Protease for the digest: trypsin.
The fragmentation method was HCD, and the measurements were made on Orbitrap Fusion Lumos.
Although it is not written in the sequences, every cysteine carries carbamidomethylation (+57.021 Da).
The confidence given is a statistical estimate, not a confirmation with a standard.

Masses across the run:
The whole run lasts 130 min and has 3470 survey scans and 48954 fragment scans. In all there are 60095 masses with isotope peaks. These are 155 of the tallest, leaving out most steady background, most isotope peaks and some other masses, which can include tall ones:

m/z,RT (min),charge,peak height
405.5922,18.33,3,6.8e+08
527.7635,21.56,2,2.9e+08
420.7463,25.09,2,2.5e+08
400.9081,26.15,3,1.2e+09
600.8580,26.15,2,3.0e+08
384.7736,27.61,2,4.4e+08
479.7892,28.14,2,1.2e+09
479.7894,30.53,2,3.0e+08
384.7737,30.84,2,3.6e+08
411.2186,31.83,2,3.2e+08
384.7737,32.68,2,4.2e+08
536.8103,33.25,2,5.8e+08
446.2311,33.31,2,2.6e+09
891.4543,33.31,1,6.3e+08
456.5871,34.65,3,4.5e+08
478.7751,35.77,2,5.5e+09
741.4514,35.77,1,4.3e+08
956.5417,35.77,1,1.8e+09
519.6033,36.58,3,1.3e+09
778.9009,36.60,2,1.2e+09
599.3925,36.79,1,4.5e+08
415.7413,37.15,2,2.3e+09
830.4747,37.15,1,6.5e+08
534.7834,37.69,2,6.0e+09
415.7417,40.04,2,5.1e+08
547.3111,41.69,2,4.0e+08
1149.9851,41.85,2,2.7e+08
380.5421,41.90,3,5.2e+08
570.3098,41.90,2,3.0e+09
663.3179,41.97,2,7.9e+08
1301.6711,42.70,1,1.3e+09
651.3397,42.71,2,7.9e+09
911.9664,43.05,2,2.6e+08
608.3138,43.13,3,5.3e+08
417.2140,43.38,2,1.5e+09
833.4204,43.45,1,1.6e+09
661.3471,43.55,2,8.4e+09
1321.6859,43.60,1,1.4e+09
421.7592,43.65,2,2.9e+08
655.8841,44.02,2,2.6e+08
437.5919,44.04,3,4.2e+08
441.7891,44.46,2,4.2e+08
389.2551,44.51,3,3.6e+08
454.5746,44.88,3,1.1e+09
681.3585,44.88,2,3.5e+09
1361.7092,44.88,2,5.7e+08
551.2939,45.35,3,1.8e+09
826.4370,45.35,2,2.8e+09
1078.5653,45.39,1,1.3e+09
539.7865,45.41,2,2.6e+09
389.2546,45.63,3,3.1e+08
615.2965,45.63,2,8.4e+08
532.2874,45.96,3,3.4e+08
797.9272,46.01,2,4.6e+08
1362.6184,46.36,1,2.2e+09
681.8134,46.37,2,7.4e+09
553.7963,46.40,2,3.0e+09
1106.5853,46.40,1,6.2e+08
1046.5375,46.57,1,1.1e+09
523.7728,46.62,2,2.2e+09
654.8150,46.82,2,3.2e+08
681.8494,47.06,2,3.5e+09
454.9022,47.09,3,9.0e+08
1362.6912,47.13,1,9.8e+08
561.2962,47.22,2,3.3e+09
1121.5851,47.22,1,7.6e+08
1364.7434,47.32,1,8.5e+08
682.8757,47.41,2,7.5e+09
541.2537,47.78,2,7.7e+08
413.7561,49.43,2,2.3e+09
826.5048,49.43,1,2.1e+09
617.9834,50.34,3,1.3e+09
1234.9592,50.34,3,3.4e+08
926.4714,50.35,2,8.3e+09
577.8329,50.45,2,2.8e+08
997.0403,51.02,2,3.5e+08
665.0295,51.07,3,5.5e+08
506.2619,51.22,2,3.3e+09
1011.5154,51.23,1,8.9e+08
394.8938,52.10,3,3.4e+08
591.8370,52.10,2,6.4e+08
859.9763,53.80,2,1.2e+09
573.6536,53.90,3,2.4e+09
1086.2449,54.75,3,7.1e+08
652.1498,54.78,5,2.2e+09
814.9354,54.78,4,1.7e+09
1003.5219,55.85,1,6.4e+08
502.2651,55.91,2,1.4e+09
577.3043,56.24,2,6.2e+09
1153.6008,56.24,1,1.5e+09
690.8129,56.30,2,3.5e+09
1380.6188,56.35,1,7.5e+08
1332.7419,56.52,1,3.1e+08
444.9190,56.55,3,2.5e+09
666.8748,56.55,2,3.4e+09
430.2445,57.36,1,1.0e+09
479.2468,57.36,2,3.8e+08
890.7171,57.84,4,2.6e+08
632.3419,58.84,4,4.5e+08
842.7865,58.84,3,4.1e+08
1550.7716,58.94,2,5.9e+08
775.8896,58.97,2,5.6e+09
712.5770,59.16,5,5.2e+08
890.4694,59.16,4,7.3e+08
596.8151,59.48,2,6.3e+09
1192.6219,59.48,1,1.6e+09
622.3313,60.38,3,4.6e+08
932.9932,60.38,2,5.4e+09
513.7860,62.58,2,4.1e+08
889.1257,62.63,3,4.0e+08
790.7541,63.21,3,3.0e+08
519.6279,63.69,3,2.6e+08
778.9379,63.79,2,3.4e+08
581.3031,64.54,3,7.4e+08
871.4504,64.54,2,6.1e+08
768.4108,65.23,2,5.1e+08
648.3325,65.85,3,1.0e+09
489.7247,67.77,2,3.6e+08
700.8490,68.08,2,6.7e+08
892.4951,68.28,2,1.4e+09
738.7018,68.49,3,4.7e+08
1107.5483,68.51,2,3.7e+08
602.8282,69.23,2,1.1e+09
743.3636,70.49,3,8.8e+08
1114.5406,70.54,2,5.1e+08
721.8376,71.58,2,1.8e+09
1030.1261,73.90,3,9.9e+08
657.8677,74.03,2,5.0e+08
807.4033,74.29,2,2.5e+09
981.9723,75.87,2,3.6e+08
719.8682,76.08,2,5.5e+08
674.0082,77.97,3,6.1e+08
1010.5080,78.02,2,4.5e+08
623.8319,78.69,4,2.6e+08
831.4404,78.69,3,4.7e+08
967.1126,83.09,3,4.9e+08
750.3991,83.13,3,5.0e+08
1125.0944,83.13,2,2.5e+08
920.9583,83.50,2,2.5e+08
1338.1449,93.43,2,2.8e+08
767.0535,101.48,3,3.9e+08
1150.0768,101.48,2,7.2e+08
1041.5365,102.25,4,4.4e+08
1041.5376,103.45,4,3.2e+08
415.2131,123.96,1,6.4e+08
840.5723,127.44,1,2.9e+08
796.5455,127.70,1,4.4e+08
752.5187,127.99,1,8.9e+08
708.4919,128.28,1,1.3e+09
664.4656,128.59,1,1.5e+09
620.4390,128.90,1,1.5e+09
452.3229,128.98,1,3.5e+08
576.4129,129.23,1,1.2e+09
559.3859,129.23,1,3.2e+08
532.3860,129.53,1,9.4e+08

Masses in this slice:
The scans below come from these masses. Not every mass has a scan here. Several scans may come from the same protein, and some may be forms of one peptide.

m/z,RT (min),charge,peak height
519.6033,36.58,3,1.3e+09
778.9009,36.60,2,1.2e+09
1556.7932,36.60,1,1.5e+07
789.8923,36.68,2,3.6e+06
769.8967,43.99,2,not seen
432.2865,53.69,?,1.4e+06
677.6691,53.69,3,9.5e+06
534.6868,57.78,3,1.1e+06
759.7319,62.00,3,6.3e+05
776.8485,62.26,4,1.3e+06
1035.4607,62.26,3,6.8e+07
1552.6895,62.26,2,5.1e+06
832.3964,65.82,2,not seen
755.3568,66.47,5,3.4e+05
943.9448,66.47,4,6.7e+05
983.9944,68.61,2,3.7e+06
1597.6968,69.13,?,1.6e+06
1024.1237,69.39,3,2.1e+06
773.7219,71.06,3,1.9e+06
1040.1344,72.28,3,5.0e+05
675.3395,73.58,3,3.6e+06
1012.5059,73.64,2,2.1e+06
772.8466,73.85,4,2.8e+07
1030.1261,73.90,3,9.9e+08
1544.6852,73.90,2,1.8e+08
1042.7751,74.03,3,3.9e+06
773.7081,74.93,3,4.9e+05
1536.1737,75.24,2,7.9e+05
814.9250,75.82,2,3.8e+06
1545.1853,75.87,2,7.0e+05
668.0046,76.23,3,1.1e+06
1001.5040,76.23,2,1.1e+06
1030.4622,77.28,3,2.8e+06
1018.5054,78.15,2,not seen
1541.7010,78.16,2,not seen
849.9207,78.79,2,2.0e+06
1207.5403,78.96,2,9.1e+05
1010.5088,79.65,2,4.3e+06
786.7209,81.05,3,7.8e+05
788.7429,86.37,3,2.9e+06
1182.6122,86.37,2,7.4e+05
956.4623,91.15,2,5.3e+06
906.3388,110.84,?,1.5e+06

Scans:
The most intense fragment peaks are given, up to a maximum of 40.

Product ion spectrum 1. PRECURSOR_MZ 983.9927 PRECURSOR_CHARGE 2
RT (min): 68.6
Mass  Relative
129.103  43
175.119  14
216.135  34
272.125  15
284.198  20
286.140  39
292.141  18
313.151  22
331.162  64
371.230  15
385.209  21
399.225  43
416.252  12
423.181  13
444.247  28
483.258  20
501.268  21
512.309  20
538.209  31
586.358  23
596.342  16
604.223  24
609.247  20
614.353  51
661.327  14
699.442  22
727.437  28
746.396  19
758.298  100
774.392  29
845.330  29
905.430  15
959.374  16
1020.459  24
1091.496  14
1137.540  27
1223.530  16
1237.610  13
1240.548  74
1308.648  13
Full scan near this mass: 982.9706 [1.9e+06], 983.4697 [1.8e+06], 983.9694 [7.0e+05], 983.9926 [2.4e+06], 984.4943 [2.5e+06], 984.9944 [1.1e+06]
Call: SKDIGLIPAINSPGHMDAM 99%
Peak assignments: 216.135 -> b2, 284.198 -> internal IGL, 286.140 -> internal DIG, 292.141 -> internal PGH, 313.151 -> b3-H2O, 331.162 -> b3, 399.225 -> internal DIGL, 416.252 -> a4, 423.181 -> internal PGHM, 444.247 -> b4, 483.258 -> b5-H2O, 501.268 -> b5, 538.209 -> internal PGHMD, 586.358 -> a6, 596.342 -> b6-H2O, 604.223 -> y5, 609.247 -> internal PGHMDA, 614.353 -> b6, 699.442 -> a7, 727.437 -> b7, 758.298 -> y7, 845.330 -> y8, 959.374 -> y9, 1223.530 -> y12-NH3, 1240.548 -> y12

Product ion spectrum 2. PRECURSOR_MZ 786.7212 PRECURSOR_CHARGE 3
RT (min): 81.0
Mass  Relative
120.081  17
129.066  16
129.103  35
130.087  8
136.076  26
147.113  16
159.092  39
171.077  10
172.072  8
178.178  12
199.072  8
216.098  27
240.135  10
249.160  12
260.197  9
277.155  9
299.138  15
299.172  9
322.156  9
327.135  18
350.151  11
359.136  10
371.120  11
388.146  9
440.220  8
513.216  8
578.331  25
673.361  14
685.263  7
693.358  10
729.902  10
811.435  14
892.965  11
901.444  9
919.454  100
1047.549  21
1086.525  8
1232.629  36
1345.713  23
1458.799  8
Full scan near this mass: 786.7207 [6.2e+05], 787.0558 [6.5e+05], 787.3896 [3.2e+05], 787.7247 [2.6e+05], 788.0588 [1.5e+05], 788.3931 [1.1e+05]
Call: TNGDWYYILGQKPEDGGGFLK 99%
Peak assignments: 120.081 -> Imm-F, 129.103 -> y1-H2O, 130.087 -> y1-NH3, 136.076 -> Imm-Y, 147.113 -> y1, 159.092 -> Imm-W, 172.072 -> internal NG, 199.072 -> b2-NH3, 216.098 -> b2, 249.160 -> internal YI-CO, 260.197 -> y2, 277.155 -> internal YI, 299.138 -> internal YY-CO, 299.172 -> internal LGQ, 322.156 -> internal WY-CO, 327.135 -> internal YY, 350.151 -> internal WY, 359.136 -> internal GDW, 371.120 -> b4-NH3, 388.146 -> b4, 440.220 -> internal YYI, 513.216 -> internal WYY, 578.331 -> y6, 673.361 -> y13 2+, 693.358 -> y7, 729.902 -> y14 2+, 811.435 -> y15 2+, 892.965 -> y16 2+, 901.444 -> y9-H2O, 919.454 -> y9, 1047.549 -> y10, 1232.629 -> y12, 1345.713 -> y13, 1458.799 -> y14

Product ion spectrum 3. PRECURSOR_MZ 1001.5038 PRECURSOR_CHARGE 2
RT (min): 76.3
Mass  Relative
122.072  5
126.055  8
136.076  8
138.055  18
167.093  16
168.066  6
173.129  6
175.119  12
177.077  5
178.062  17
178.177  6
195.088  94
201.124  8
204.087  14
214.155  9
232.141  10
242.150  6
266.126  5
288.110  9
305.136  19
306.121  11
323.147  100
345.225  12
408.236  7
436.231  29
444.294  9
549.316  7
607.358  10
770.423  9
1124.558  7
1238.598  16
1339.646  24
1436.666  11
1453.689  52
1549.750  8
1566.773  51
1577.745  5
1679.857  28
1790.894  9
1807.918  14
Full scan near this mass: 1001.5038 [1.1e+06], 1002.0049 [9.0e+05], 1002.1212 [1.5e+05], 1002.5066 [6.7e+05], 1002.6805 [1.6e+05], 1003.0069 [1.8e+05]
Call: GHQILNTND[Dehydrated]AWYYVLGR 85%
Peak assignments: 136.076 -> Imm-Y, 167.093 -> a2, 175.119 -> y1, 177.077 -> b2-H2O, 195.088 -> b2, 214.155 -> internal QI-CO, 232.141 -> y2, 242.150 -> internal QI, 266.126 -> internal HQ, 305.136 -> b3-H2O, 306.121 -> b3-NH3, 323.147 -> b3, 345.225 -> y3, 408.236 -> a4, 436.231 -> b4, 444.294 -> y4, 549.316 -> b5, 607.358 -> y5, 770.423 -> y6, 1124.558 -> y9, 1238.598 -> y10, 1339.646 -> y11, 1436.666 -> y12-NH3, 1453.689 -> y12, 1549.750 -> y13-NH3, 1566.773 -> y13, 1679.857 -> y14, 1790.894 -> y15-NH3, 1807.918 -> y15

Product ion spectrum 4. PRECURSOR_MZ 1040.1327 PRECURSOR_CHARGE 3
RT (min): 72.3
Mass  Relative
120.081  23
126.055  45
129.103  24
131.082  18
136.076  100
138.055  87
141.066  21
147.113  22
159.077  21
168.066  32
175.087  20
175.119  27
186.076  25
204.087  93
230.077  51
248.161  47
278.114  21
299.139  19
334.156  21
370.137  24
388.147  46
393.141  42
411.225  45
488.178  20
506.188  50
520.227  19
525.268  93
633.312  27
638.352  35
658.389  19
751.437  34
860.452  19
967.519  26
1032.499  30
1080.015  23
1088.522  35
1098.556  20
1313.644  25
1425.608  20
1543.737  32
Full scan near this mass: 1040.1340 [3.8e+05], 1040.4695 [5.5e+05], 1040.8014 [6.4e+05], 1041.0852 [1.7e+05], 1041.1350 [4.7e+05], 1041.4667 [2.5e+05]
Call: unknown

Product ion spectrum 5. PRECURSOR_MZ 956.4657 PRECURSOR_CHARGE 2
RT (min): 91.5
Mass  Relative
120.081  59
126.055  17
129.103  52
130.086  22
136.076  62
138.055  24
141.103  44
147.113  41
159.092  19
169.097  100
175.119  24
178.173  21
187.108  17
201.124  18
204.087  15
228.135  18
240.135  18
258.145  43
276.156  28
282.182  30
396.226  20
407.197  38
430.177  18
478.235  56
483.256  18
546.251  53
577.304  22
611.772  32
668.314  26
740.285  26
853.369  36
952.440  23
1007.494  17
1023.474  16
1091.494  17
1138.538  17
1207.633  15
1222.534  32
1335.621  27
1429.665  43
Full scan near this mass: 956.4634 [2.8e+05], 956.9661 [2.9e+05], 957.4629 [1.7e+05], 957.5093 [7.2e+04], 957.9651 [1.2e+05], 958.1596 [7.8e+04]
Call: PAINSPGHMDAMLVAMEK 99%
Peak assignments: 129.103 -> y1-H2O, 130.086 -> y1-NH3, 141.103 -> a2, 147.113 -> y1, 169.097 -> b2, 228.135 -> internal IN, 258.145 -> y2-H2O, 276.156 -> y2, 282.182 -> b3, 396.226 -> b4, 407.197 -> y3, 478.235 -> y4, 483.256 -> b5, 546.251 -> b11 2+, 577.304 -> y5, 611.772 -> b12 2+, 668.314 -> b13 2+, 1007.494 -> y9, 1091.494 -> b11, 1138.538 -> y10, 1222.534 -> b12, 1335.621 -> b13, 1429.665 -> y13

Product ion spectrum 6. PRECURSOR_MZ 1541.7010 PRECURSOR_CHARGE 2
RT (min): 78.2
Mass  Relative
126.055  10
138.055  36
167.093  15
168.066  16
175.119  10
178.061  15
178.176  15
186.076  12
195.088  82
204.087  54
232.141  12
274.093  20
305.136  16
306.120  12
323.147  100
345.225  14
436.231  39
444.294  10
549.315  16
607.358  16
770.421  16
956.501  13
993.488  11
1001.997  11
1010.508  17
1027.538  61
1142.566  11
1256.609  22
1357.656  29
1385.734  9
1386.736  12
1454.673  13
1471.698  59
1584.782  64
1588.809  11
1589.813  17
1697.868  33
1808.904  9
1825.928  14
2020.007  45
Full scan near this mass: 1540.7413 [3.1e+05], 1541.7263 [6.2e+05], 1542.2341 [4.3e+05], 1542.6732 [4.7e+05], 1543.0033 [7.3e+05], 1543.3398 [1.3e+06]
Call: GHQILNT[Glycan:O-HexNAc3Hex1NeuAc1]NDAWYYVLGR 90%
Peak assignments: 138.055 -> HexNAc fragment, 167.093 -> a2, 168.066 -> HexNAc-2H2O, 175.119 -> y1, 186.076 -> HexNAc-H2O, 195.088 -> b2, 204.087 -> HexNAc, 232.141 -> y2, 274.093 -> NeuAc-H2O, 305.136 -> b3-H2O, 306.120 -> b3-NH3, 323.147 -> b3, 345.225 -> y3, 436.231 -> b4, 444.294 -> y4, 549.315 -> b5, 607.358 -> y5, 770.421 -> y6, 956.501 -> y7, 1010.508 -> y8-NH3, 1027.538 -> y8, 1142.566 -> y9, 1256.609 -> y10, 1357.656 -> y11, 1454.673 -> y12-NH3, 1471.698 -> y12, 1584.782 -> y13, 1697.868 -> y14, 1808.904 -> y15-NH3, 1825.928 -> y15, 2020.007 -> Y0

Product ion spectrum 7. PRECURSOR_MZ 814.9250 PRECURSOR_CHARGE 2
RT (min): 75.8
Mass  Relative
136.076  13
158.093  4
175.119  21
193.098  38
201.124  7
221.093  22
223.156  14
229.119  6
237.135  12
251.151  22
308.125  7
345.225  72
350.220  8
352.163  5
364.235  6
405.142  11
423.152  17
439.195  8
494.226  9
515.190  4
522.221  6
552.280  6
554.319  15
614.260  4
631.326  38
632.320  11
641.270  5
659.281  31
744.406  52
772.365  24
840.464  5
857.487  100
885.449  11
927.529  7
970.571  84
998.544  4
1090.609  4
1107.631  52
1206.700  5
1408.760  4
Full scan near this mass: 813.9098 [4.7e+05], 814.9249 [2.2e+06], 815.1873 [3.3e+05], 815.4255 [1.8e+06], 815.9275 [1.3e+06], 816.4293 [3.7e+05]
Call: GYSDVHLLLGNDGLR 99%
Peak assignments: 136.076 -> Imm-Y, 158.093 -> y1-NH3, 175.119 -> y1, 193.098 -> a2, 221.093 -> b2, 223.156 -> internal HL-CO, 237.135 -> internal VH, 251.151 -> internal HL, 308.125 -> b3, 345.225 -> y3, 350.220 -> internal VHL, 352.163 -> internal DVH, 364.235 -> internal HLL, 405.142 -> b4-H2O, 423.152 -> b4, 439.195 -> internal SDVH, 494.226 -> a5, 522.221 -> b5, 554.319 -> y10 2+, 641.270 -> b6-H2O, 659.281 -> b6, 744.406 -> y7, 772.365 -> b7, 840.464 -> y8-NH3, 857.487 -> y8, 885.449 -> b8, 970.571 -> y9, 1090.609 -> y10-NH3, 1107.631 -> y10, 1206.700 -> y11, 1408.760 -> y13

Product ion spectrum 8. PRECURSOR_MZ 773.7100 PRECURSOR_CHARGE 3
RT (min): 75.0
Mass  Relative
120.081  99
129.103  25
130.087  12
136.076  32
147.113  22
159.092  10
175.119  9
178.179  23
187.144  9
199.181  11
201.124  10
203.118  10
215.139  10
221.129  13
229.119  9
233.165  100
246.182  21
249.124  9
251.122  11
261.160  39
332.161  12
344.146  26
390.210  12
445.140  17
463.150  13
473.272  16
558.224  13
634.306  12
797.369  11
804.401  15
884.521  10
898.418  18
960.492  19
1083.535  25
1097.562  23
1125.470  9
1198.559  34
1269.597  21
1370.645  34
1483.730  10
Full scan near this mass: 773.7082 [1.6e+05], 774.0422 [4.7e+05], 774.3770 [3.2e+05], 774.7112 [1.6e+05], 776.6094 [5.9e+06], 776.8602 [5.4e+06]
Call: FLLDDMTITAN[Deamidated]GKTYASDDVK 99%
Peak assignments: 120.081 -> Imm-F, 129.103 -> y1-H2O, 130.087 -> y1-NH3, 136.076 -> Imm-Y, 147.113 -> y1, 187.144 -> internal TI-CO, 201.124 -> internal LD-CO, 215.139 -> internal TI, 229.119 -> internal LD, 233.165 -> a2, 246.182 -> y2, 261.160 -> b2, 344.146 -> internal LDD, 463.150 -> internal DDMT, 634.306 -> y6, 797.369 -> y7, 898.418 -> y8, 1083.535 -> y10, 1198.559 -> y11, 1269.597 -> y12, 1370.645 -> y13, 1483.730 -> y14

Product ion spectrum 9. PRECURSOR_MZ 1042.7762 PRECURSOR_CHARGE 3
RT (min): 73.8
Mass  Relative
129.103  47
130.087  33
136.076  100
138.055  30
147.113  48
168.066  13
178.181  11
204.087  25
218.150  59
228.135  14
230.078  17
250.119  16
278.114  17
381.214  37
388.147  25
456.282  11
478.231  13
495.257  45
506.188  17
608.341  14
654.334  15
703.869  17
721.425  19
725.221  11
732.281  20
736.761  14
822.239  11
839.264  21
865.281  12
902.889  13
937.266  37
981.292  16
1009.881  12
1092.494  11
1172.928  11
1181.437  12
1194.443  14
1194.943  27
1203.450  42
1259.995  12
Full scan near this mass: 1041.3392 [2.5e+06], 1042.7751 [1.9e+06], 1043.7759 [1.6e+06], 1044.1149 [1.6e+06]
Call: GTNDYYNDPNGNHLTESQMTDLINYAK with a calcium ion in place of two protons (+37.947 Da) (unlocalised) 40%
Peak assignments: 129.103 -> y1-H2O, 130.087 -> y1-NH3, 136.076 -> Imm-Y, 147.113 -> y1, 218.150 -> y2, 228.135 -> internal IN, 230.078 -> internal ND, 250.119 -> internal YN-CO, 278.114 -> internal YN, 381.214 -> y3, 388.147 -> b4, 478.231 -> y4-NH3, 495.257 -> y4, 608.341 -> y5, 721.425 -> y6, 981.292 -> b8, 1194.443 -> b21-H2O 2+, 1194.943 -> b21-NH3 2+, 1203.450 -> b21 2+, 1259.995 -> b22 2+

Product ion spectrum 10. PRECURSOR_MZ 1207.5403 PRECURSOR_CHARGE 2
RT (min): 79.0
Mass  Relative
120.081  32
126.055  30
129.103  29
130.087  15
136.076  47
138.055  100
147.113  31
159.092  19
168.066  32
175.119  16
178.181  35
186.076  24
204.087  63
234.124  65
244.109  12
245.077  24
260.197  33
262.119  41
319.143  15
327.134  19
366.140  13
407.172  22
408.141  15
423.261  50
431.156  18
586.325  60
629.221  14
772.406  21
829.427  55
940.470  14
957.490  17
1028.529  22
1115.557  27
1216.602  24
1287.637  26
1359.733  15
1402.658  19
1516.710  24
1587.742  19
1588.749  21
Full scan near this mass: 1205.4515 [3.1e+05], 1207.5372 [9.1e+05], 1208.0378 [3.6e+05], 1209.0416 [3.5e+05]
Call: NFGTDEYANDATSAQGWYYLK 99%
Peak assignments: 120.081 -> Imm-F, 129.103 -> y1-H2O, 130.087 -> y1-NH3, 136.076 -> Imm-Y, 147.113 -> y1, 159.092 -> Imm-W, 234.124 -> a2, 244.109 -> b2-H2O, 245.077 -> internal DE, 260.197 -> y2, 262.119 -> b2, 319.143 -> b3, 327.134 -> internal YY, 407.172 -> internal GWY, 408.141 -> internal DEY, 423.261 -> y3, 586.325 -> y4, 772.406 -> y5, 829.427 -> y6, 957.490 -> y7, 1028.529 -> y8, 1115.557 -> y9, 1216.602 -> y10, 1287.637 -> y11, 1402.658 -> y12, 1516.710 -> y13, 1587.742 -> y14, 1588.749 -> y14 iso1

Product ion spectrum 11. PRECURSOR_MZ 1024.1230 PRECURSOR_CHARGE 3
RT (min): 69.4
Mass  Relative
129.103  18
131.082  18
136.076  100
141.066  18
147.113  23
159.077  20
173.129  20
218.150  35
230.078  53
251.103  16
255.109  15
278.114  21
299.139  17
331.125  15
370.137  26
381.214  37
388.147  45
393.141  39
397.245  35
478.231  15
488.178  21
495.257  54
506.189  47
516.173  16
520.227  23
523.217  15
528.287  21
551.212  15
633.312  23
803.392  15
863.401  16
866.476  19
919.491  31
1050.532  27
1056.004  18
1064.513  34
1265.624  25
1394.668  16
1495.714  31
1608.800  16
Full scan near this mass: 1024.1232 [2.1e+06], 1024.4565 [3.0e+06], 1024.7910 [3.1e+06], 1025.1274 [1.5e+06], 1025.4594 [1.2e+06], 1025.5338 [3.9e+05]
Call: GTNDYYNDPNGNHLTESQMTD[Dehydrated]LINYAK 70%; else GTNDYYNDPNGNHLTESQMT[Dehydrated]DLINYAK 15%
Peak assignments (top candidate): 129.103 -> y1-H2O, 131.082 -> a2, 136.076 -> Imm-Y, 141.066 -> b2-H2O, 147.113 -> y1, 159.077 -> b2, 218.150 -> y2, 230.078 -> internal ND, 255.109 -> b3-H2O, 278.114 -> internal YN, 331.125 -> internal TND, 370.137 -> b4-H2O, 381.214 -> y3, 388.147 -> b4, 393.141 -> internal NDY, 478.231 -> y4-NH3, 495.257 -> y4, 520.227 -> internal PNGNH, 523.217 -> a5, 551.212 -> b5, 633.312 -> y11 2+, 919.491 -> y8, 1050.532 -> y9, 1056.004 -> y19-NH3 2+, 1064.513 -> y19 2+, 1265.624 -> y11, 1394.668 -> y12, 1495.714 -> y13, 1608.800 -> y14

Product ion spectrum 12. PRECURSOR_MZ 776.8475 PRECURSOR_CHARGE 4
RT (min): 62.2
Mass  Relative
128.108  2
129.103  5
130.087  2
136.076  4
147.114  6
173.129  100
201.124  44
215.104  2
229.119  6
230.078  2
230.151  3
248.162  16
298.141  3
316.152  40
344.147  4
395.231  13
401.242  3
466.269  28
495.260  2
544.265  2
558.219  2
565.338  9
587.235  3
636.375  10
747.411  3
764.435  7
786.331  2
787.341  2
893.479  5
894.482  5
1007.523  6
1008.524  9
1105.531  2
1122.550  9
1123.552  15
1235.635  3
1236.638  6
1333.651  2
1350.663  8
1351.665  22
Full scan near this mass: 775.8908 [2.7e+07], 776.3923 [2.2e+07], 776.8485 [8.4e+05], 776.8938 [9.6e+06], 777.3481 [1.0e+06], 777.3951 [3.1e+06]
Call: GTNDYYNDPNGNHLTESQM[Oxidation]TDLINYAK 60%
Peak assignments: 129.103 -> y1-H2O, 130.087 -> y1-NH3, 136.076 -> Imm-Y, 147.114 -> y1, 201.124 -> y2-NH3, 495.260 -> y4
Probably co-isolated: TVDLDNEQAVAFTK [z=2] - 248.162 -> y2, 316.152 -> b3, 395.231 -> y3, 466.269 -> y4, 544.265 -> b5, 565.338 -> y5, 636.375 -> y6, 764.435 -> y7, 787.341 -> b7, 893.479 -> y8, 1122.550 -> y10

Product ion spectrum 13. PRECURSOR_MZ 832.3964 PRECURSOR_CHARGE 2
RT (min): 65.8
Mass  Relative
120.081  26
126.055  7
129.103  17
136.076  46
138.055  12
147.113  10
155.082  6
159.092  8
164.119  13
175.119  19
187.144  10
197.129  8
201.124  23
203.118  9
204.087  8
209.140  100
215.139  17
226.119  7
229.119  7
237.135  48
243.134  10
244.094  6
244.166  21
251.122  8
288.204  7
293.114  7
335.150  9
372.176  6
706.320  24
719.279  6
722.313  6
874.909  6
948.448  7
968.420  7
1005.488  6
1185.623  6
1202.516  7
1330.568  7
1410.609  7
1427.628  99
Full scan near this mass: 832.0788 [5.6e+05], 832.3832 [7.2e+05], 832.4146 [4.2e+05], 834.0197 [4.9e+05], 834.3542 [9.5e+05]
Call: ADYESAEQALNEVPK 60%
Peak assignments: 129.103 -> y1-H2O, 136.076 -> Imm-Y, 147.113 -> y1, 244.166 -> y2, 1185.623 -> y11

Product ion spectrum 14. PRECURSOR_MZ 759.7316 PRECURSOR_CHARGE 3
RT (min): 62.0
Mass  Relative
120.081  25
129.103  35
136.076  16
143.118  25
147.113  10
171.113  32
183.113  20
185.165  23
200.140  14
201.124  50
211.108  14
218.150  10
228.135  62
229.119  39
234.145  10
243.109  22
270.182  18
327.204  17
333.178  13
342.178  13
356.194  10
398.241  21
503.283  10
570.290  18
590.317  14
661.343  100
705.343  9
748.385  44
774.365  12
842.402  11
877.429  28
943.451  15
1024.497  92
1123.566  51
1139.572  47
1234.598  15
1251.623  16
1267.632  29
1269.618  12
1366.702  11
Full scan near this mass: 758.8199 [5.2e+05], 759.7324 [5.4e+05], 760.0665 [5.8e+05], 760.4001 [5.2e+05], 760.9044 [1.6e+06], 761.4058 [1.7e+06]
Call: EVINQVVEVGAPVTHKGDESGL 90%
Peak assignments: 171.113 -> y2-H2O, 201.124 -> a2, 211.108 -> b2-H2O, 228.135 -> internal VGA, 229.119 -> b2, 327.204 -> internal VIN, 342.178 -> internal NQV, 356.194 -> internal INQ, 570.290 -> y11 2+, 705.343 -> y7, 842.402 -> y8, 943.451 -> y9, 1139.572 -> y11, 1267.632 -> y13, 1366.702 -> y14

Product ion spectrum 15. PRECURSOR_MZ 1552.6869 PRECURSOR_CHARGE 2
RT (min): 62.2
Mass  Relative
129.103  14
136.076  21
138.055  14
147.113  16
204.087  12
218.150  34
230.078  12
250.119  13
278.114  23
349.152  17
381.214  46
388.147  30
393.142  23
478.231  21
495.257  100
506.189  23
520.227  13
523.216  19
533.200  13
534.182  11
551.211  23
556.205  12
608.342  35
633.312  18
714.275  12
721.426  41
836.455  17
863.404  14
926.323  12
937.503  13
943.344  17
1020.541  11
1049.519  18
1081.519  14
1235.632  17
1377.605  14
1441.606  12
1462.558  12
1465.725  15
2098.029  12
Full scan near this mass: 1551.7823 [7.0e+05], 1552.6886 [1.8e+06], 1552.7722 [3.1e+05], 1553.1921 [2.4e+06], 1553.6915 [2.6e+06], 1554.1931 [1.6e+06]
Call: GTNDYYNDPNGNHLTESQM[Oxidation]TDLINYAK 99%
Peak assignments: 129.103 -> y1-H2O, 136.076 -> Imm-Y, 147.113 -> y1, 218.150 -> y2, 230.078 -> internal ND, 250.119 -> internal YN-CO, 278.114 -> internal YN, 349.152 -> internal NYA, 381.214 -> y3, 388.147 -> b4, 393.142 -> internal NDY, 478.231 -> y4-NH3, 495.257 -> y4, 520.227 -> internal PNGNH, 523.216 -> a5, 533.200 -> b5-H2O, 534.182 -> b5-NH3, 551.211 -> b5, 556.205 -> internal NDYY, 608.342 -> y5, 633.312 -> internal PNGNHL, 714.275 -> b6, 721.426 -> y6, 836.455 -> y7, 926.323 -> b8-NH3, 937.503 -> y8, 943.344 -> b8, 1020.541 -> y9-CH4SO, 1049.519 -> y19-CH4SO 2+, 1081.519 -> y19 2+, 1235.632 -> y11-CH4SO, 1462.558 -> b13, 1465.725 -> y13-CH4SO, 2098.029 -> y19-CH4SO

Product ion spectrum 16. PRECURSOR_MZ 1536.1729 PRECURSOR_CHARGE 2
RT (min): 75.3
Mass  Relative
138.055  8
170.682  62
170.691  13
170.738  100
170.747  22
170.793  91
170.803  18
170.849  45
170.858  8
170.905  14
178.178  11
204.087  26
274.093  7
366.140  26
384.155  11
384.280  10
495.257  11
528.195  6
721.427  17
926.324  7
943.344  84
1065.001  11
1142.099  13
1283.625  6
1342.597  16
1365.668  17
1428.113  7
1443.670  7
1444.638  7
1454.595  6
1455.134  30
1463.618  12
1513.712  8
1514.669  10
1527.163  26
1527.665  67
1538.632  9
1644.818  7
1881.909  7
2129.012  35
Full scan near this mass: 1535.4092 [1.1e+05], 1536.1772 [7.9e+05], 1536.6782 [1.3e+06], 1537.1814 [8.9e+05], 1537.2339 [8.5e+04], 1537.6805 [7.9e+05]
Call: GTNDYYNDPN[Ammonia-loss]GNHLTESQMTDLINYAK 20%; else GTNDYYNDPNGN[Ammonia-loss]HLTESQMTDLINYAK 20%
Peak assignments (top candidate): 366.140 -> internal PN[Ammonia-loss]GN, 495.257 -> y4, 721.427 -> y6, 926.324 -> b8-NH3, 943.344 -> b8, 1065.001 -> y19 2+, 1283.625 -> y11, 1342.597 -> y23 2+, 1454.595 -> b26-NH3 2+, 1513.712 -> y13, 1527.163 -> precursor-H2O 2+, 1527.665 -> precursor-NH3 2+, 2129.012 -> y19

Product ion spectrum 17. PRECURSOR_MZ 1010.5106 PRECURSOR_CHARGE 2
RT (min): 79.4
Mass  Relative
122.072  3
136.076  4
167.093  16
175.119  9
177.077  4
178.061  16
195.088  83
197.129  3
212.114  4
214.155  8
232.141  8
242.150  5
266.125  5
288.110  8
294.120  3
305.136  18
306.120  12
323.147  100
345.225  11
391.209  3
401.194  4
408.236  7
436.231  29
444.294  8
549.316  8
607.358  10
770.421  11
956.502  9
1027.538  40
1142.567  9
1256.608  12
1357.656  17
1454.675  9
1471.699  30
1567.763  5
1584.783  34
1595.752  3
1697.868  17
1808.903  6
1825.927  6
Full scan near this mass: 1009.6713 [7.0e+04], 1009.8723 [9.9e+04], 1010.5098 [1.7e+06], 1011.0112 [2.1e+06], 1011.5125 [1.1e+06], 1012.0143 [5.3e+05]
Against scan 3, the neutral mass is about 18.01 Da heavier. Recurring here: scan 3's b4, b5, y1, y2, y3, y4, y5 and y6. Shifted by that mass: scan 3's y9 to 1142.567, y10 to 1256.608, y11 to 1357.656, y12 to 1471.699, y13 to 1584.783.
Call: GHQILNTNDAWYYVLGR 99%
Peak assignments: 136.076 -> Imm-Y, 167.093 -> a2, 175.119 -> y1, 177.077 -> b2-H2O, 195.088 -> b2, 214.155 -> internal QI-CO, 232.141 -> y2, 242.150 -> internal QI, 266.125 -> internal HQ, 305.136 -> b3-H2O, 306.120 -> b3-NH3, 323.147 -> b3, 345.225 -> y3, 408.236 -> a4, 436.231 -> b4, 444.294 -> y4, 549.316 -> b5, 607.358 -> y5, 770.421 -> y6, 956.502 -> y7, 1027.538 -> y8, 1142.567 -> y9, 1256.608 -> y10, 1357.656 -> y11, 1454.675 -> y12-NH3, 1471.699 -> y12, 1567.763 -> y13-NH3, 1584.783 -> y13, 1697.868 -> y14, 1808.903 -> y15-NH3, 1825.927 -> y15

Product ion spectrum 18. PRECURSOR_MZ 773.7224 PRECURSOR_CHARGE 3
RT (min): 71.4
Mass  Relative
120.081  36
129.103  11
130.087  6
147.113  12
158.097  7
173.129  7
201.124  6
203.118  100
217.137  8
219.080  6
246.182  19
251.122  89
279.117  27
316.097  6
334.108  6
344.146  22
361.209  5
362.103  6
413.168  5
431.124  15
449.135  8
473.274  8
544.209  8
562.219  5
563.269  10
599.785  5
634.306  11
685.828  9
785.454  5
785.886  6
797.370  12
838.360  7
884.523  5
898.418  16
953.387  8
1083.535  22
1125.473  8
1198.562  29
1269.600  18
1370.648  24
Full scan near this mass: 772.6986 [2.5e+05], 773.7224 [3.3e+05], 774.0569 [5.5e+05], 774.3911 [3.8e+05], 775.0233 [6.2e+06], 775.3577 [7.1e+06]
The same precursor as scan 8, but 4 min earlier. The peaks in common include scan 8's y2, y6, y7, y8, y10, y11, y12 and y13.
Call: FLLDDMTITAN[Deamidated]GKTYASDDVK 90%
Peak assignments: 120.081 -> Imm-F, 129.103 -> y1-H2O, 130.087 -> y1-NH3, 147.113 -> y1, 246.182 -> y2, 344.146 -> internal LDD, 361.209 -> y3, 362.103 -> internal DDM, 563.269 -> y5, 599.785 -> y11 2+, 634.306 -> y6, 685.828 -> y13 2+, 797.370 -> y7, 898.418 -> y8, 1083.535 -> y10, 1198.562 -> y11, 1269.600 -> y12, 1370.648 -> y13

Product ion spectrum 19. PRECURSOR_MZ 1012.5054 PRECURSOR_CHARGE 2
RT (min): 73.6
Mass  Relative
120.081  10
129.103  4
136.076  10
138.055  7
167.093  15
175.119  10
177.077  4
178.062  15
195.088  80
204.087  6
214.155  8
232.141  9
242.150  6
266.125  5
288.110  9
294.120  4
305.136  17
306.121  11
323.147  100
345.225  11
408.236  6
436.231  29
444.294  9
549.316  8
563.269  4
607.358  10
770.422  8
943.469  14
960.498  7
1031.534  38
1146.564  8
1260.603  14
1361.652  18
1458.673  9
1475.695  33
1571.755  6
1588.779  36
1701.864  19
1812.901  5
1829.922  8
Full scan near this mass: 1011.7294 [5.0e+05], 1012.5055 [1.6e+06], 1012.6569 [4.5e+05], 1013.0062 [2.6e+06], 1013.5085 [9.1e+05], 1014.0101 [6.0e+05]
Compared with scan 17, this peptide measures about 3.99 Da heavier. The peaks in common include that scan's b4, b5, y1, y2, y3, y4, y5 and y6. Moved by the same mass: scan 17's y7 to 960.498, y8 to 1031.534, y9 to 1146.564, y10 to 1260.603, y11 to 1361.652.
Call: GHQILNTNDAW[Trp->Kynurenin]YYVLGR 90%
Peak assignments: 136.076 -> Imm-Y, 167.093 -> a2, 175.119 -> y1, 177.077 -> b2-H2O, 195.088 -> b2, 214.155 -> internal QI-CO, 232.141 -> y2, 242.150 -> internal QI, 266.125 -> internal HQ, 305.136 -> b3-H2O, 306.121 -> b3-NH3, 323.147 -> b3, 345.225 -> y3, 408.236 -> a4, 436.231 -> b4, 444.294 -> y4, 549.316 -> b5, 607.358 -> y5, 770.422 -> y6, 943.469 -> y7-NH3, 960.498 -> y7, 1031.534 -> y8, 1146.564 -> y9, 1260.603 -> y10, 1361.652 -> y11, 1458.673 -> y12-NH3, 1475.695 -> y12, 1571.755 -> y13-NH3, 1588.779 -> y13, 1701.864 -> y14, 1812.901 -> y15-NH3, 1829.922 -> y15

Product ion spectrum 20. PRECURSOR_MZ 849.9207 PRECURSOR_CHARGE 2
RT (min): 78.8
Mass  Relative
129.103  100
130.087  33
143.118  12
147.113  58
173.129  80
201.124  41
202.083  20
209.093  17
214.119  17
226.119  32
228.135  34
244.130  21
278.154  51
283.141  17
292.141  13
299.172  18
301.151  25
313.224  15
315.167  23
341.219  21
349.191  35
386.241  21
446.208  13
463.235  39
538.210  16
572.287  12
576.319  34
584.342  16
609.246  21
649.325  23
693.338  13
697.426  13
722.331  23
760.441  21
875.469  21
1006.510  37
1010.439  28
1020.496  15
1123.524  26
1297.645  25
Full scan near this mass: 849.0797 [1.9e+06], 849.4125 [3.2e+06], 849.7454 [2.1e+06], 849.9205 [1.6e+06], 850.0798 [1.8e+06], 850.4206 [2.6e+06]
Call: TVNSPGHMDAILNAMK 99%
Peak assignments: 129.103 -> y1-H2O, 130.087 -> y1-NH3, 147.113 -> y1, 173.129 -> a2, 201.124 -> b2, 202.083 -> internal NS, 214.119 -> internal VN, 228.135 -> internal LN, 278.154 -> y2, 283.141 -> internal VNS-H2O, 292.141 -> internal PGH, 299.172 -> internal LNA, 301.151 -> internal VNS, 315.167 -> b3, 341.219 -> internal ILN, 349.191 -> y3, 446.208 -> y4-NH3, 463.235 -> y4, 538.210 -> internal PGHMD, 572.287 -> y10 2+, 576.319 -> y5, 609.246 -> internal PGHMDA, 649.325 -> y12 2+, 693.338 -> b7, 760.441 -> y7, 875.469 -> y8, 1006.510 -> y9, 1010.439 -> b10, 1123.524 -> b11, 1297.645 -> y12

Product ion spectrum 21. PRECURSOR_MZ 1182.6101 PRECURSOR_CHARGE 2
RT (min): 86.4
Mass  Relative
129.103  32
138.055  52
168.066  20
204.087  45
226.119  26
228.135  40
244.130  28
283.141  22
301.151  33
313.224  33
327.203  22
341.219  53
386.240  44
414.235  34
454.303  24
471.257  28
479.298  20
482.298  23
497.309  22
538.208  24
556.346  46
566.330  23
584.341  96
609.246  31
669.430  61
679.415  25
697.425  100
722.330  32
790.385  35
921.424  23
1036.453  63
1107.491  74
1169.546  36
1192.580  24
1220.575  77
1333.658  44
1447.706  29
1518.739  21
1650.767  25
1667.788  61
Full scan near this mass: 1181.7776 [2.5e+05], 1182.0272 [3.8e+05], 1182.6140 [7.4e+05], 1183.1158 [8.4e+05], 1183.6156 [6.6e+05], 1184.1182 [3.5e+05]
Call: DKGIGLIPTVNSPGHMDAILNAM 90%
Peak assignments: 226.119 -> b2-H2O, 228.135 -> internal GIG, 244.130 -> b2, 283.141 -> b3-H2O, 301.151 -> b3, 341.219 -> internal ILN, 386.240 -> a4, 414.235 -> b4, 471.257 -> b5, 538.208 -> internal PGHMD, 556.346 -> a6, 566.330 -> b6-H2O, 584.341 -> b6, 609.246 -> internal PGHMDA, 669.430 -> a7, 679.415 -> b7-H2O, 697.425 -> b7, 1169.546 -> y11, 1650.767 -> y16-NH3, 1667.788 -> y16

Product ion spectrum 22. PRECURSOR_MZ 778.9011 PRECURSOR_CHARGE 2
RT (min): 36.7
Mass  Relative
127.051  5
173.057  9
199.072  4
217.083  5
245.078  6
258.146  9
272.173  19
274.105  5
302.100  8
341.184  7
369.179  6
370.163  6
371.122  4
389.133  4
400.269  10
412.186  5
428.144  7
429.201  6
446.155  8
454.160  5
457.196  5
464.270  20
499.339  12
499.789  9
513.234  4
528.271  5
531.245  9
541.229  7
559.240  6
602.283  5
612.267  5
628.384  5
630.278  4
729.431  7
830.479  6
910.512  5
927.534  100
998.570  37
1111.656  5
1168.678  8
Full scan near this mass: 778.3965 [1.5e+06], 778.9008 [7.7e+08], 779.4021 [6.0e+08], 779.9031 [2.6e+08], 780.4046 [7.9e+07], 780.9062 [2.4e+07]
Call: GDESGLAPTTEVKPR 99%
Peak assignments: 173.057 -> b2, 199.072 -> internal ES-H2O, 217.083 -> internal ES, 245.078 -> internal DE, 258.146 -> internal SGL, 272.173 -> y2, 274.105 -> a3, 302.100 -> b3, 371.122 -> b4-H2O, 389.133 -> b4, 400.269 -> y3, 428.144 -> b5-H2O, 429.201 -> internal PTTE, 446.155 -> b5, 464.270 -> y8 2+, 499.339 -> y4, 499.789 -> y9 2+, 528.271 -> internal PTTEV, 531.245 -> a6, 541.229 -> b6-H2O, 559.240 -> b6, 602.283 -> a7, 612.267 -> b7-H2O, 628.384 -> y5, 630.278 -> b7, 729.431 -> y6, 830.479 -> y7, 910.512 -> y8-NH3, 927.534 -> y8, 998.570 -> y9, 1111.656 -> y10, 1168.678 -> y11

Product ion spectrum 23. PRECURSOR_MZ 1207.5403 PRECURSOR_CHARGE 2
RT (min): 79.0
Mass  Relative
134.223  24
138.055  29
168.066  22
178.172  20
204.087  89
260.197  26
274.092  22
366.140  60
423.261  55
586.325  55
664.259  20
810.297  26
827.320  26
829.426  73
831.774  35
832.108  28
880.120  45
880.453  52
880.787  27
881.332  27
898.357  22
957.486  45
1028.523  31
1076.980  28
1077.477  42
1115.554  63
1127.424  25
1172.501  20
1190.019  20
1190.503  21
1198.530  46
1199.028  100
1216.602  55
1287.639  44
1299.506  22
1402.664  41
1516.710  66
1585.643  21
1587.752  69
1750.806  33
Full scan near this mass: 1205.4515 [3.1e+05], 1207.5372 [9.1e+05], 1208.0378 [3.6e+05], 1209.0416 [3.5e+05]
The same precursor as scan 10 and at about the same time. Recurring here: scan 10's y7, y8, y9, y10, y11, y12, y13 and y14.
Call: NFGTDEYANDATSAQGWYYLK 99%
Peak assignments: 260.197 -> y2, 423.261 -> y3, 586.325 -> y4, 664.259 -> b6, 810.297 -> b7-NH3, 827.320 -> b7, 829.426 -> y6, 881.332 -> b8-NH3, 898.357 -> b8, 957.486 -> y7, 1028.523 -> y8, 1076.980 -> y19 2+, 1077.477 -> y19 2+ iso1, 1115.554 -> y9, 1127.424 -> b10, 1198.530 -> precursor-H2O 2+, 1199.028 -> precursor-NH3 2+, 1216.602 -> y10, 1287.639 -> y11, 1299.506 -> b12, 1402.664 -> y12, 1516.710 -> y13, 1585.643 -> b15, 1587.752 -> y14, 1750.806 -> y15

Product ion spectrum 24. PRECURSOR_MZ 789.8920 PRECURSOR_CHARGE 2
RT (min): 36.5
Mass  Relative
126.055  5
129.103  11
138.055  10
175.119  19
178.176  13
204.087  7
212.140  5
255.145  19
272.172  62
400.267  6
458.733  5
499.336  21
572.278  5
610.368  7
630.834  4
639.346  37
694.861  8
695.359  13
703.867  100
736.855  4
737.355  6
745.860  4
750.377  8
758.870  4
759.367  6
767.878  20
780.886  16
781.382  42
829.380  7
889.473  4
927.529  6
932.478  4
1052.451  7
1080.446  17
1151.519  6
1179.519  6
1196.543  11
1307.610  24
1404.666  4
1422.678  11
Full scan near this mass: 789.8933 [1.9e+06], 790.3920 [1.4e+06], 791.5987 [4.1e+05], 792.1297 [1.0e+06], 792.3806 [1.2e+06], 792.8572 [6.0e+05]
Call: no confident match

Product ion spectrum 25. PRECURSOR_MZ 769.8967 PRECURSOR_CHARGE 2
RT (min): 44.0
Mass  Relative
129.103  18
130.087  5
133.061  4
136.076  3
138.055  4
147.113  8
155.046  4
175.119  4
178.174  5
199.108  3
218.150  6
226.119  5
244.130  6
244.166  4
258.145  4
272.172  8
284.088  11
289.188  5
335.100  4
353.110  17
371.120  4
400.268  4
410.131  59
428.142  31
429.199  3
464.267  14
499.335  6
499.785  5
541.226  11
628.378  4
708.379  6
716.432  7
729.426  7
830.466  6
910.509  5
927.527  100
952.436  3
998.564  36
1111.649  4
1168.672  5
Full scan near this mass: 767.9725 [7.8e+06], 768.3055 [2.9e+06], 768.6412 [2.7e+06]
Compared with scan 22, the neutral mass is about 18.01 Da lighter. Shared peaks include scan 22's y5, y6, y8, y8 2+, y9, y9 2+, y10 and y11. Shifted by that mass: that scan's b2 to 155.046, b3 to 284.088, b4 to 371.120, b5 to 428.142, b6 to 541.226.
Call: GD[Dehydrated]ESGLAPTTEVKPR 85%
Peak assignments: 155.046 -> b2, 175.119 -> y1, 199.108 -> internal PT, 258.145 -> internal SGL, 272.172 -> y2, 284.088 -> b3, 353.110 -> b4-H2O, 371.120 -> b4, 400.268 -> y3, 410.131 -> b5-H2O, 428.142 -> b5, 429.199 -> internal PTTE, 464.267 -> y8 2+, 499.335 -> y4, 499.785 -> y9 2+, 541.226 -> b6, 628.378 -> y5, 729.426 -> y6, 910.509 -> y8-NH3, 927.527 -> y8, 998.564 -> y9, 1111.649 -> y10, 1168.672 -> y11

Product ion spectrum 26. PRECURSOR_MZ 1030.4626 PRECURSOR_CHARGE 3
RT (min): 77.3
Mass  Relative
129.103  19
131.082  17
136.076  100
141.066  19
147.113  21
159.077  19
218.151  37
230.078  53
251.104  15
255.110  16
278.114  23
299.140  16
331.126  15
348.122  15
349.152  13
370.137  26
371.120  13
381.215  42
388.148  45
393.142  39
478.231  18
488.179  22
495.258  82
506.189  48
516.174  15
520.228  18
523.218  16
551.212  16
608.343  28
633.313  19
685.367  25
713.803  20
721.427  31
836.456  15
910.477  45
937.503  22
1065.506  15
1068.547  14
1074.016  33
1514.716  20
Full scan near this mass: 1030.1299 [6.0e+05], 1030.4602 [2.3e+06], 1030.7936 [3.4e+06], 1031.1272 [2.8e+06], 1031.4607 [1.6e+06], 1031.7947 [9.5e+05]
Relative to scan 15, this peptide measures about 14.99 Da lighter. Recurring here: scan 15's y1, y2, y3, y4, y5, y6, y7 and y8. Moved by the same mass, divided by the ion's charge: that scan's y19 2+ to 1074.016.
Call: GTNDYYNDPNGNHLTESQ[Deamidated]MTDLINYAK 55%; else GTNDYYNDPN[Deamidated]GNHLTESQMTDLINYAK 25%; else GTNDYYNDPNGNHLTESQMTDLINYAK via the M+1 peak 10%; else GTNDYYNDPNGN[Deamidated]HLTESQMTDLINYAK 5%
Peak assignments (top candidate): 129.103 -> y1-H2O, 131.082 -> a2, 136.076 -> Imm-Y, 141.066 -> b2-H2O, 147.113 -> y1, 159.077 -> b2, 218.151 -> y2, 230.078 -> internal ND, 255.110 -> b3-H2O, 278.114 -> internal YN, 331.126 -> internal TND, 348.122 -> internal SQ[Deamidated]M, 349.152 -> internal NYA, 370.137 -> b4-H2O, 371.120 -> b4-NH3, 381.215 -> y3, 388.148 -> b4, 393.142 -> internal NDY, 478.231 -> y4-NH3, 495.258 -> y4, 520.228 -> internal PNGNH, 523.218 -> a5, 551.212 -> b5, 608.343 -> y5, 633.313 -> internal PNGNHL, 721.427 -> y6, 836.456 -> y7, 937.503 -> y8, 1065.506 -> y19-NH3 2+, 1068.547 -> y9, 1074.016 -> y19 2+, 1514.716 -> y13

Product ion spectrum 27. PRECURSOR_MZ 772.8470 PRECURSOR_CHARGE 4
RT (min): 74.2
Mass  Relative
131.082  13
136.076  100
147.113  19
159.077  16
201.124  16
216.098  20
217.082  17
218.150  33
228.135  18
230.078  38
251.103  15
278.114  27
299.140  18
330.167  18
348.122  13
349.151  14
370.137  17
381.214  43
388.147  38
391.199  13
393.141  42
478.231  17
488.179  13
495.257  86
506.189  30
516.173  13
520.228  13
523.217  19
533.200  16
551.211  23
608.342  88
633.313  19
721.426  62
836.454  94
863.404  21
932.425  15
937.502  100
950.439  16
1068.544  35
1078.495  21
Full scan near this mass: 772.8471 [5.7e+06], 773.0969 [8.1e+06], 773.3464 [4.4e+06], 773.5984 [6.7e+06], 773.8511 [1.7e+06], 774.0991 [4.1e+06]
Against scan 15, this peptide measures about 16.00 Da lighter. Recurring here: that scan's y1, y2, y3, y4, y5, y6, y7 and y8.
Call: GTNDYYNDPNGNHLTESQMTDLINYAK 90%
Peak assignments: 131.082 -> a2, 136.076 -> Imm-Y, 147.113 -> y1, 159.077 -> b2, 201.124 -> y2-NH3, 216.098 -> internal TN, 217.082 -> internal ES, 218.150 -> y2, 228.135 -> internal IN, 230.078 -> internal ND, 278.114 -> internal YN, 330.167 -> internal TDL, 348.122 -> internal MTD, 349.151 -> internal NYA, 370.137 -> b4-H2O, 381.214 -> y3, 388.147 -> b4, 391.199 -> internal INY, 393.141 -> internal NDY, 478.231 -> y4-NH3, 495.257 -> y4, 520.228 -> internal PNGNH, 523.217 -> a5, 533.200 -> b5-H2O, 551.211 -> b5, 608.342 -> y5, 633.313 -> y11-H2O 2+, 721.426 -> y6, 836.454 -> y7, 937.502 -> y8, 1068.544 -> y9

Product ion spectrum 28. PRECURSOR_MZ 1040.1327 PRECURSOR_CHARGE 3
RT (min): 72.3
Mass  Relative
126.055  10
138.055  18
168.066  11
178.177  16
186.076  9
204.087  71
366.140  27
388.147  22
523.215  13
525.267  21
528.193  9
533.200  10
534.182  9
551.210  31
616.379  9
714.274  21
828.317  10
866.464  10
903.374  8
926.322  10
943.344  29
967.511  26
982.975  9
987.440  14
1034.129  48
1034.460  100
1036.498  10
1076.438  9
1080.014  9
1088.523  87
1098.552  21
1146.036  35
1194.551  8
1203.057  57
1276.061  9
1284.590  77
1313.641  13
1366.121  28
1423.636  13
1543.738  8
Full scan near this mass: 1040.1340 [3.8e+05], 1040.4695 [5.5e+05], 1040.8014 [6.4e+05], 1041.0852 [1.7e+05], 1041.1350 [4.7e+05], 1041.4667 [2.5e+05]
Call: no peptide assigned

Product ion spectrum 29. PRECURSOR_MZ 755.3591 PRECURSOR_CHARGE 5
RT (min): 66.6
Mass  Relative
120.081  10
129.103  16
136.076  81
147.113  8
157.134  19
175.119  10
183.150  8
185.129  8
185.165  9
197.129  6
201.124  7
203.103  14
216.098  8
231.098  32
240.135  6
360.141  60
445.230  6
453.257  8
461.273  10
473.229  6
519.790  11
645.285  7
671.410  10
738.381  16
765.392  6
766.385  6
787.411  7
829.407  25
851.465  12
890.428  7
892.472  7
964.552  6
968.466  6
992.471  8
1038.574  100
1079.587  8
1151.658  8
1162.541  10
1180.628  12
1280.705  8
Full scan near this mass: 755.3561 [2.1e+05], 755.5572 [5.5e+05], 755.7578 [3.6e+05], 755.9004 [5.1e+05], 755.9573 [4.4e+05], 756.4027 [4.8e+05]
Call: AIEKGTNDYYNDPNGNHLTESQMTDLINYAKDK 90%
Peak assignments: 129.103 -> y1-H2O, 136.076 -> Imm-Y, 147.113 -> y1, 157.134 -> a2, 185.129 -> b2, 461.273 -> y4, 738.381 -> y6, 829.407 -> b8, 851.465 -> y7, 964.552 -> y8, 992.471 -> b9, 1180.628 -> y10

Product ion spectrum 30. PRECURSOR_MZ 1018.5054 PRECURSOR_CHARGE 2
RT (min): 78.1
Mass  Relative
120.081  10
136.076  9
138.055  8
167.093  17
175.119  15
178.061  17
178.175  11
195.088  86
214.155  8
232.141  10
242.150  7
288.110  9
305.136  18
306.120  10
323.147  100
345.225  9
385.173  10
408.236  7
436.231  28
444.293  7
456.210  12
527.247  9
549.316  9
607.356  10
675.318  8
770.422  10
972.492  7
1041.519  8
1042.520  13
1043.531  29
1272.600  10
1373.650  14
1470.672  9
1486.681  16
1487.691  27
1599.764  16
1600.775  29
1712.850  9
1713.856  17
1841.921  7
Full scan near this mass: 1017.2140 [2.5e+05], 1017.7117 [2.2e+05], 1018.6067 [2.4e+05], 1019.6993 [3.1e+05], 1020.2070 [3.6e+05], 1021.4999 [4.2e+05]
Relative to scan 17, this peptide measures about 15.99 Da heavier. Shared peaks include that scan's b4, b5, y1, y2, y3, y4, y5 and y6. Shifted by that mass: scan 17's y7 to 972.492, y8 to 1043.531, y10 to 1272.600, y11 to 1373.650, y12 to 1487.691.
Call: GHQILNTNDAW[Oxidation]YYVLGR 90%
Peak assignments: 136.076 -> Imm-Y, 167.093 -> a2, 175.119 -> y1, 195.088 -> b2, 214.155 -> internal QI-CO, 232.141 -> y2, 242.150 -> internal QI, 305.136 -> b3-H2O, 306.120 -> b3-NH3, 323.147 -> b3, 345.225 -> y3, 408.236 -> a4, 436.231 -> b4, 444.293 -> y4, 549.316 -> b5, 607.356 -> y5, 770.422 -> y6, 972.492 -> y7, 1043.531 -> y8, 1272.600 -> y10, 1373.650 -> y11, 1470.672 -> y12-NH3, 1487.691 -> y12, 1600.775 -> y13, 1713.856 -> y14, 1841.921 -> y15

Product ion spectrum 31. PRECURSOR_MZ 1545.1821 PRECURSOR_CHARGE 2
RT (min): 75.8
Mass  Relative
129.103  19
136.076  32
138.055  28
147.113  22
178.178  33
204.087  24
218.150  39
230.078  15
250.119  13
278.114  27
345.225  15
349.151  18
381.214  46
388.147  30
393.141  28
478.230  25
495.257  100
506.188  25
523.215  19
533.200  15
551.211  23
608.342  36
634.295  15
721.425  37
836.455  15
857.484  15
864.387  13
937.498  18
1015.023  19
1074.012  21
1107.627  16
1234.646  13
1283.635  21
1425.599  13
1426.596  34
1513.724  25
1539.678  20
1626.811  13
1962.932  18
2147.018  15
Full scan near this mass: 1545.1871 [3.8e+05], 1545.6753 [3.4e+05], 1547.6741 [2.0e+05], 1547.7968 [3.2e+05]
Relative to scan 27, this peptide measures about 0.99 Da heavier. Recurring here: that scan's y1, y2, y3, y4, y5, y6, y7 and y8.
Call: GTNDYYNDPN[Deamidated]GNHLTESQMTDLINYAK 70%; else GTNDYYNDPNGN[Deamidated]HLTESQMTDLINYAK 20%
Peak assignments (top candidate): 129.103 -> y1-H2O, 136.076 -> Imm-Y, 147.113 -> y1, 218.150 -> y2, 230.078 -> internal ND, 250.119 -> internal YN-CO, 278.114 -> internal YN, 349.151 -> internal NYA, 381.214 -> y3, 388.147 -> b4, 393.141 -> internal NDY, 478.230 -> y4-NH3, 495.257 -> y4, 523.215 -> a5, 533.200 -> b5-H2O, 551.211 -> b5, 608.342 -> y5, 634.295 -> internal PN[Deamidated]GNHL, 721.425 -> y6, 836.455 -> y7, 937.498 -> y8, 1074.012 -> y19 2+, 1283.635 -> y11, 1513.724 -> y13, 1626.811 -> y14, 2147.018 -> y19

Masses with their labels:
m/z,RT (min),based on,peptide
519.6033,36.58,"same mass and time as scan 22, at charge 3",GDESGLAPTTEVKPR
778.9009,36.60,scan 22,GDESGLAPTTEVKPR
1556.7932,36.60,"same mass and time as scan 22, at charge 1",GDESGLAPTTEVKPR
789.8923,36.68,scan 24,unlabelled
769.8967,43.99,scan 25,GD[Dehydrated]ESGLAPTTEVKPR
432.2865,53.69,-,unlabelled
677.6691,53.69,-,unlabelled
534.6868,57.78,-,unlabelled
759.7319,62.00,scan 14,EVINQVVEVGAPVTHKGDESGL
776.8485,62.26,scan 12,GTNDYYNDPNGNHLTESQM[Oxidation]TDLINYAK (uncertain)
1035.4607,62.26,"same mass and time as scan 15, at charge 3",GTNDYYNDPNGNHLTESQM[Oxidation]TDLINYAK
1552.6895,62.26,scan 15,GTNDYYNDPNGNHLTESQM[Oxidation]TDLINYAK
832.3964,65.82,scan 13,ADYESAEQALNEVPK (uncertain)
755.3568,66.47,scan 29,AIEKGTNDYYNDPNGNHLTESQMTDLINYAKDK
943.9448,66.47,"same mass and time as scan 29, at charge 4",AIEKGTNDYYNDPNGNHLTESQMTDLINYAKDK
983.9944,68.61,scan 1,SKDIGLIPAINSPGHMDAM
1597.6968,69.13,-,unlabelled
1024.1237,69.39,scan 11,GTNDYYNDPNGNHLTESQMTD[Dehydrated]LINYAK (site uncertain)
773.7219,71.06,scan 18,FLLDDMTITAN[Deamidated]GKTYASDDVK
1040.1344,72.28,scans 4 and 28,unlabelled
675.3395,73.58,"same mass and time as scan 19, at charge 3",GHQILNTNDAW[Trp->Kynurenin]YYVLGR
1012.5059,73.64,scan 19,GHQILNTNDAW[Trp->Kynurenin]YYVLGR
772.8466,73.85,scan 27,GTNDYYNDPNGNHLTESQMTDLINYAK
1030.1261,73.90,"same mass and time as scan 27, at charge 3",GTNDYYNDPNGNHLTESQMTDLINYAK
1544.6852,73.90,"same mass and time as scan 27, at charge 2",GTNDYYNDPNGNHLTESQMTDLINYAK
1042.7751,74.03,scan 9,GTNDYYNDPNGNHLTESQMTDLINYAK with a calcium ion in place of two protons (+37.947 Da); the site is not settled (only a guess)
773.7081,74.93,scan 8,FLLDDMTITAN[Deamidated]GKTYASDDVK
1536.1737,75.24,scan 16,GTNDYYNDPN[Ammonia-loss]GNHLTESQMTDLINYAK (only a guess)
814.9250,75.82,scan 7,GYSDVHLLLGNDGLR
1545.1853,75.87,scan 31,GTNDYYNDPN[Deamidated]GNHLTESQMTDLINYAK (site uncertain)
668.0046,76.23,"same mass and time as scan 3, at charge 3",GHQILNTND[Dehydrated]AWYYVLGR
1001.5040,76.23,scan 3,GHQILNTND[Dehydrated]AWYYVLGR
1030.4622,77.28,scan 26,GTNDYYNDPNGNHLTESQ[Deamidated]MTDLINYAK (modification uncertain)
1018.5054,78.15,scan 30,GHQILNTNDAW[Oxidation]YYVLGR
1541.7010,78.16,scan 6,GHQILNT[Glycan:O-HexNAc3Hex1NeuAc1]NDAWYYVLGR
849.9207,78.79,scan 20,TVNSPGHMDAILNAMK
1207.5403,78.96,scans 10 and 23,NFGTDEYANDATSAQGWYYLK
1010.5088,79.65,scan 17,GHQILNTNDAWYYVLGR
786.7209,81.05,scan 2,TNGDWYYILGQKPEDGGGFLK
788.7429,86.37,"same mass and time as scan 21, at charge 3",DKGIGLIPTVNSPGHMDAILNAM
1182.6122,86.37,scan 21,DKGIGLIPTVNSPGHMDAILNAM
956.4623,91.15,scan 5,PAINSPGHMDAMLVAMEK
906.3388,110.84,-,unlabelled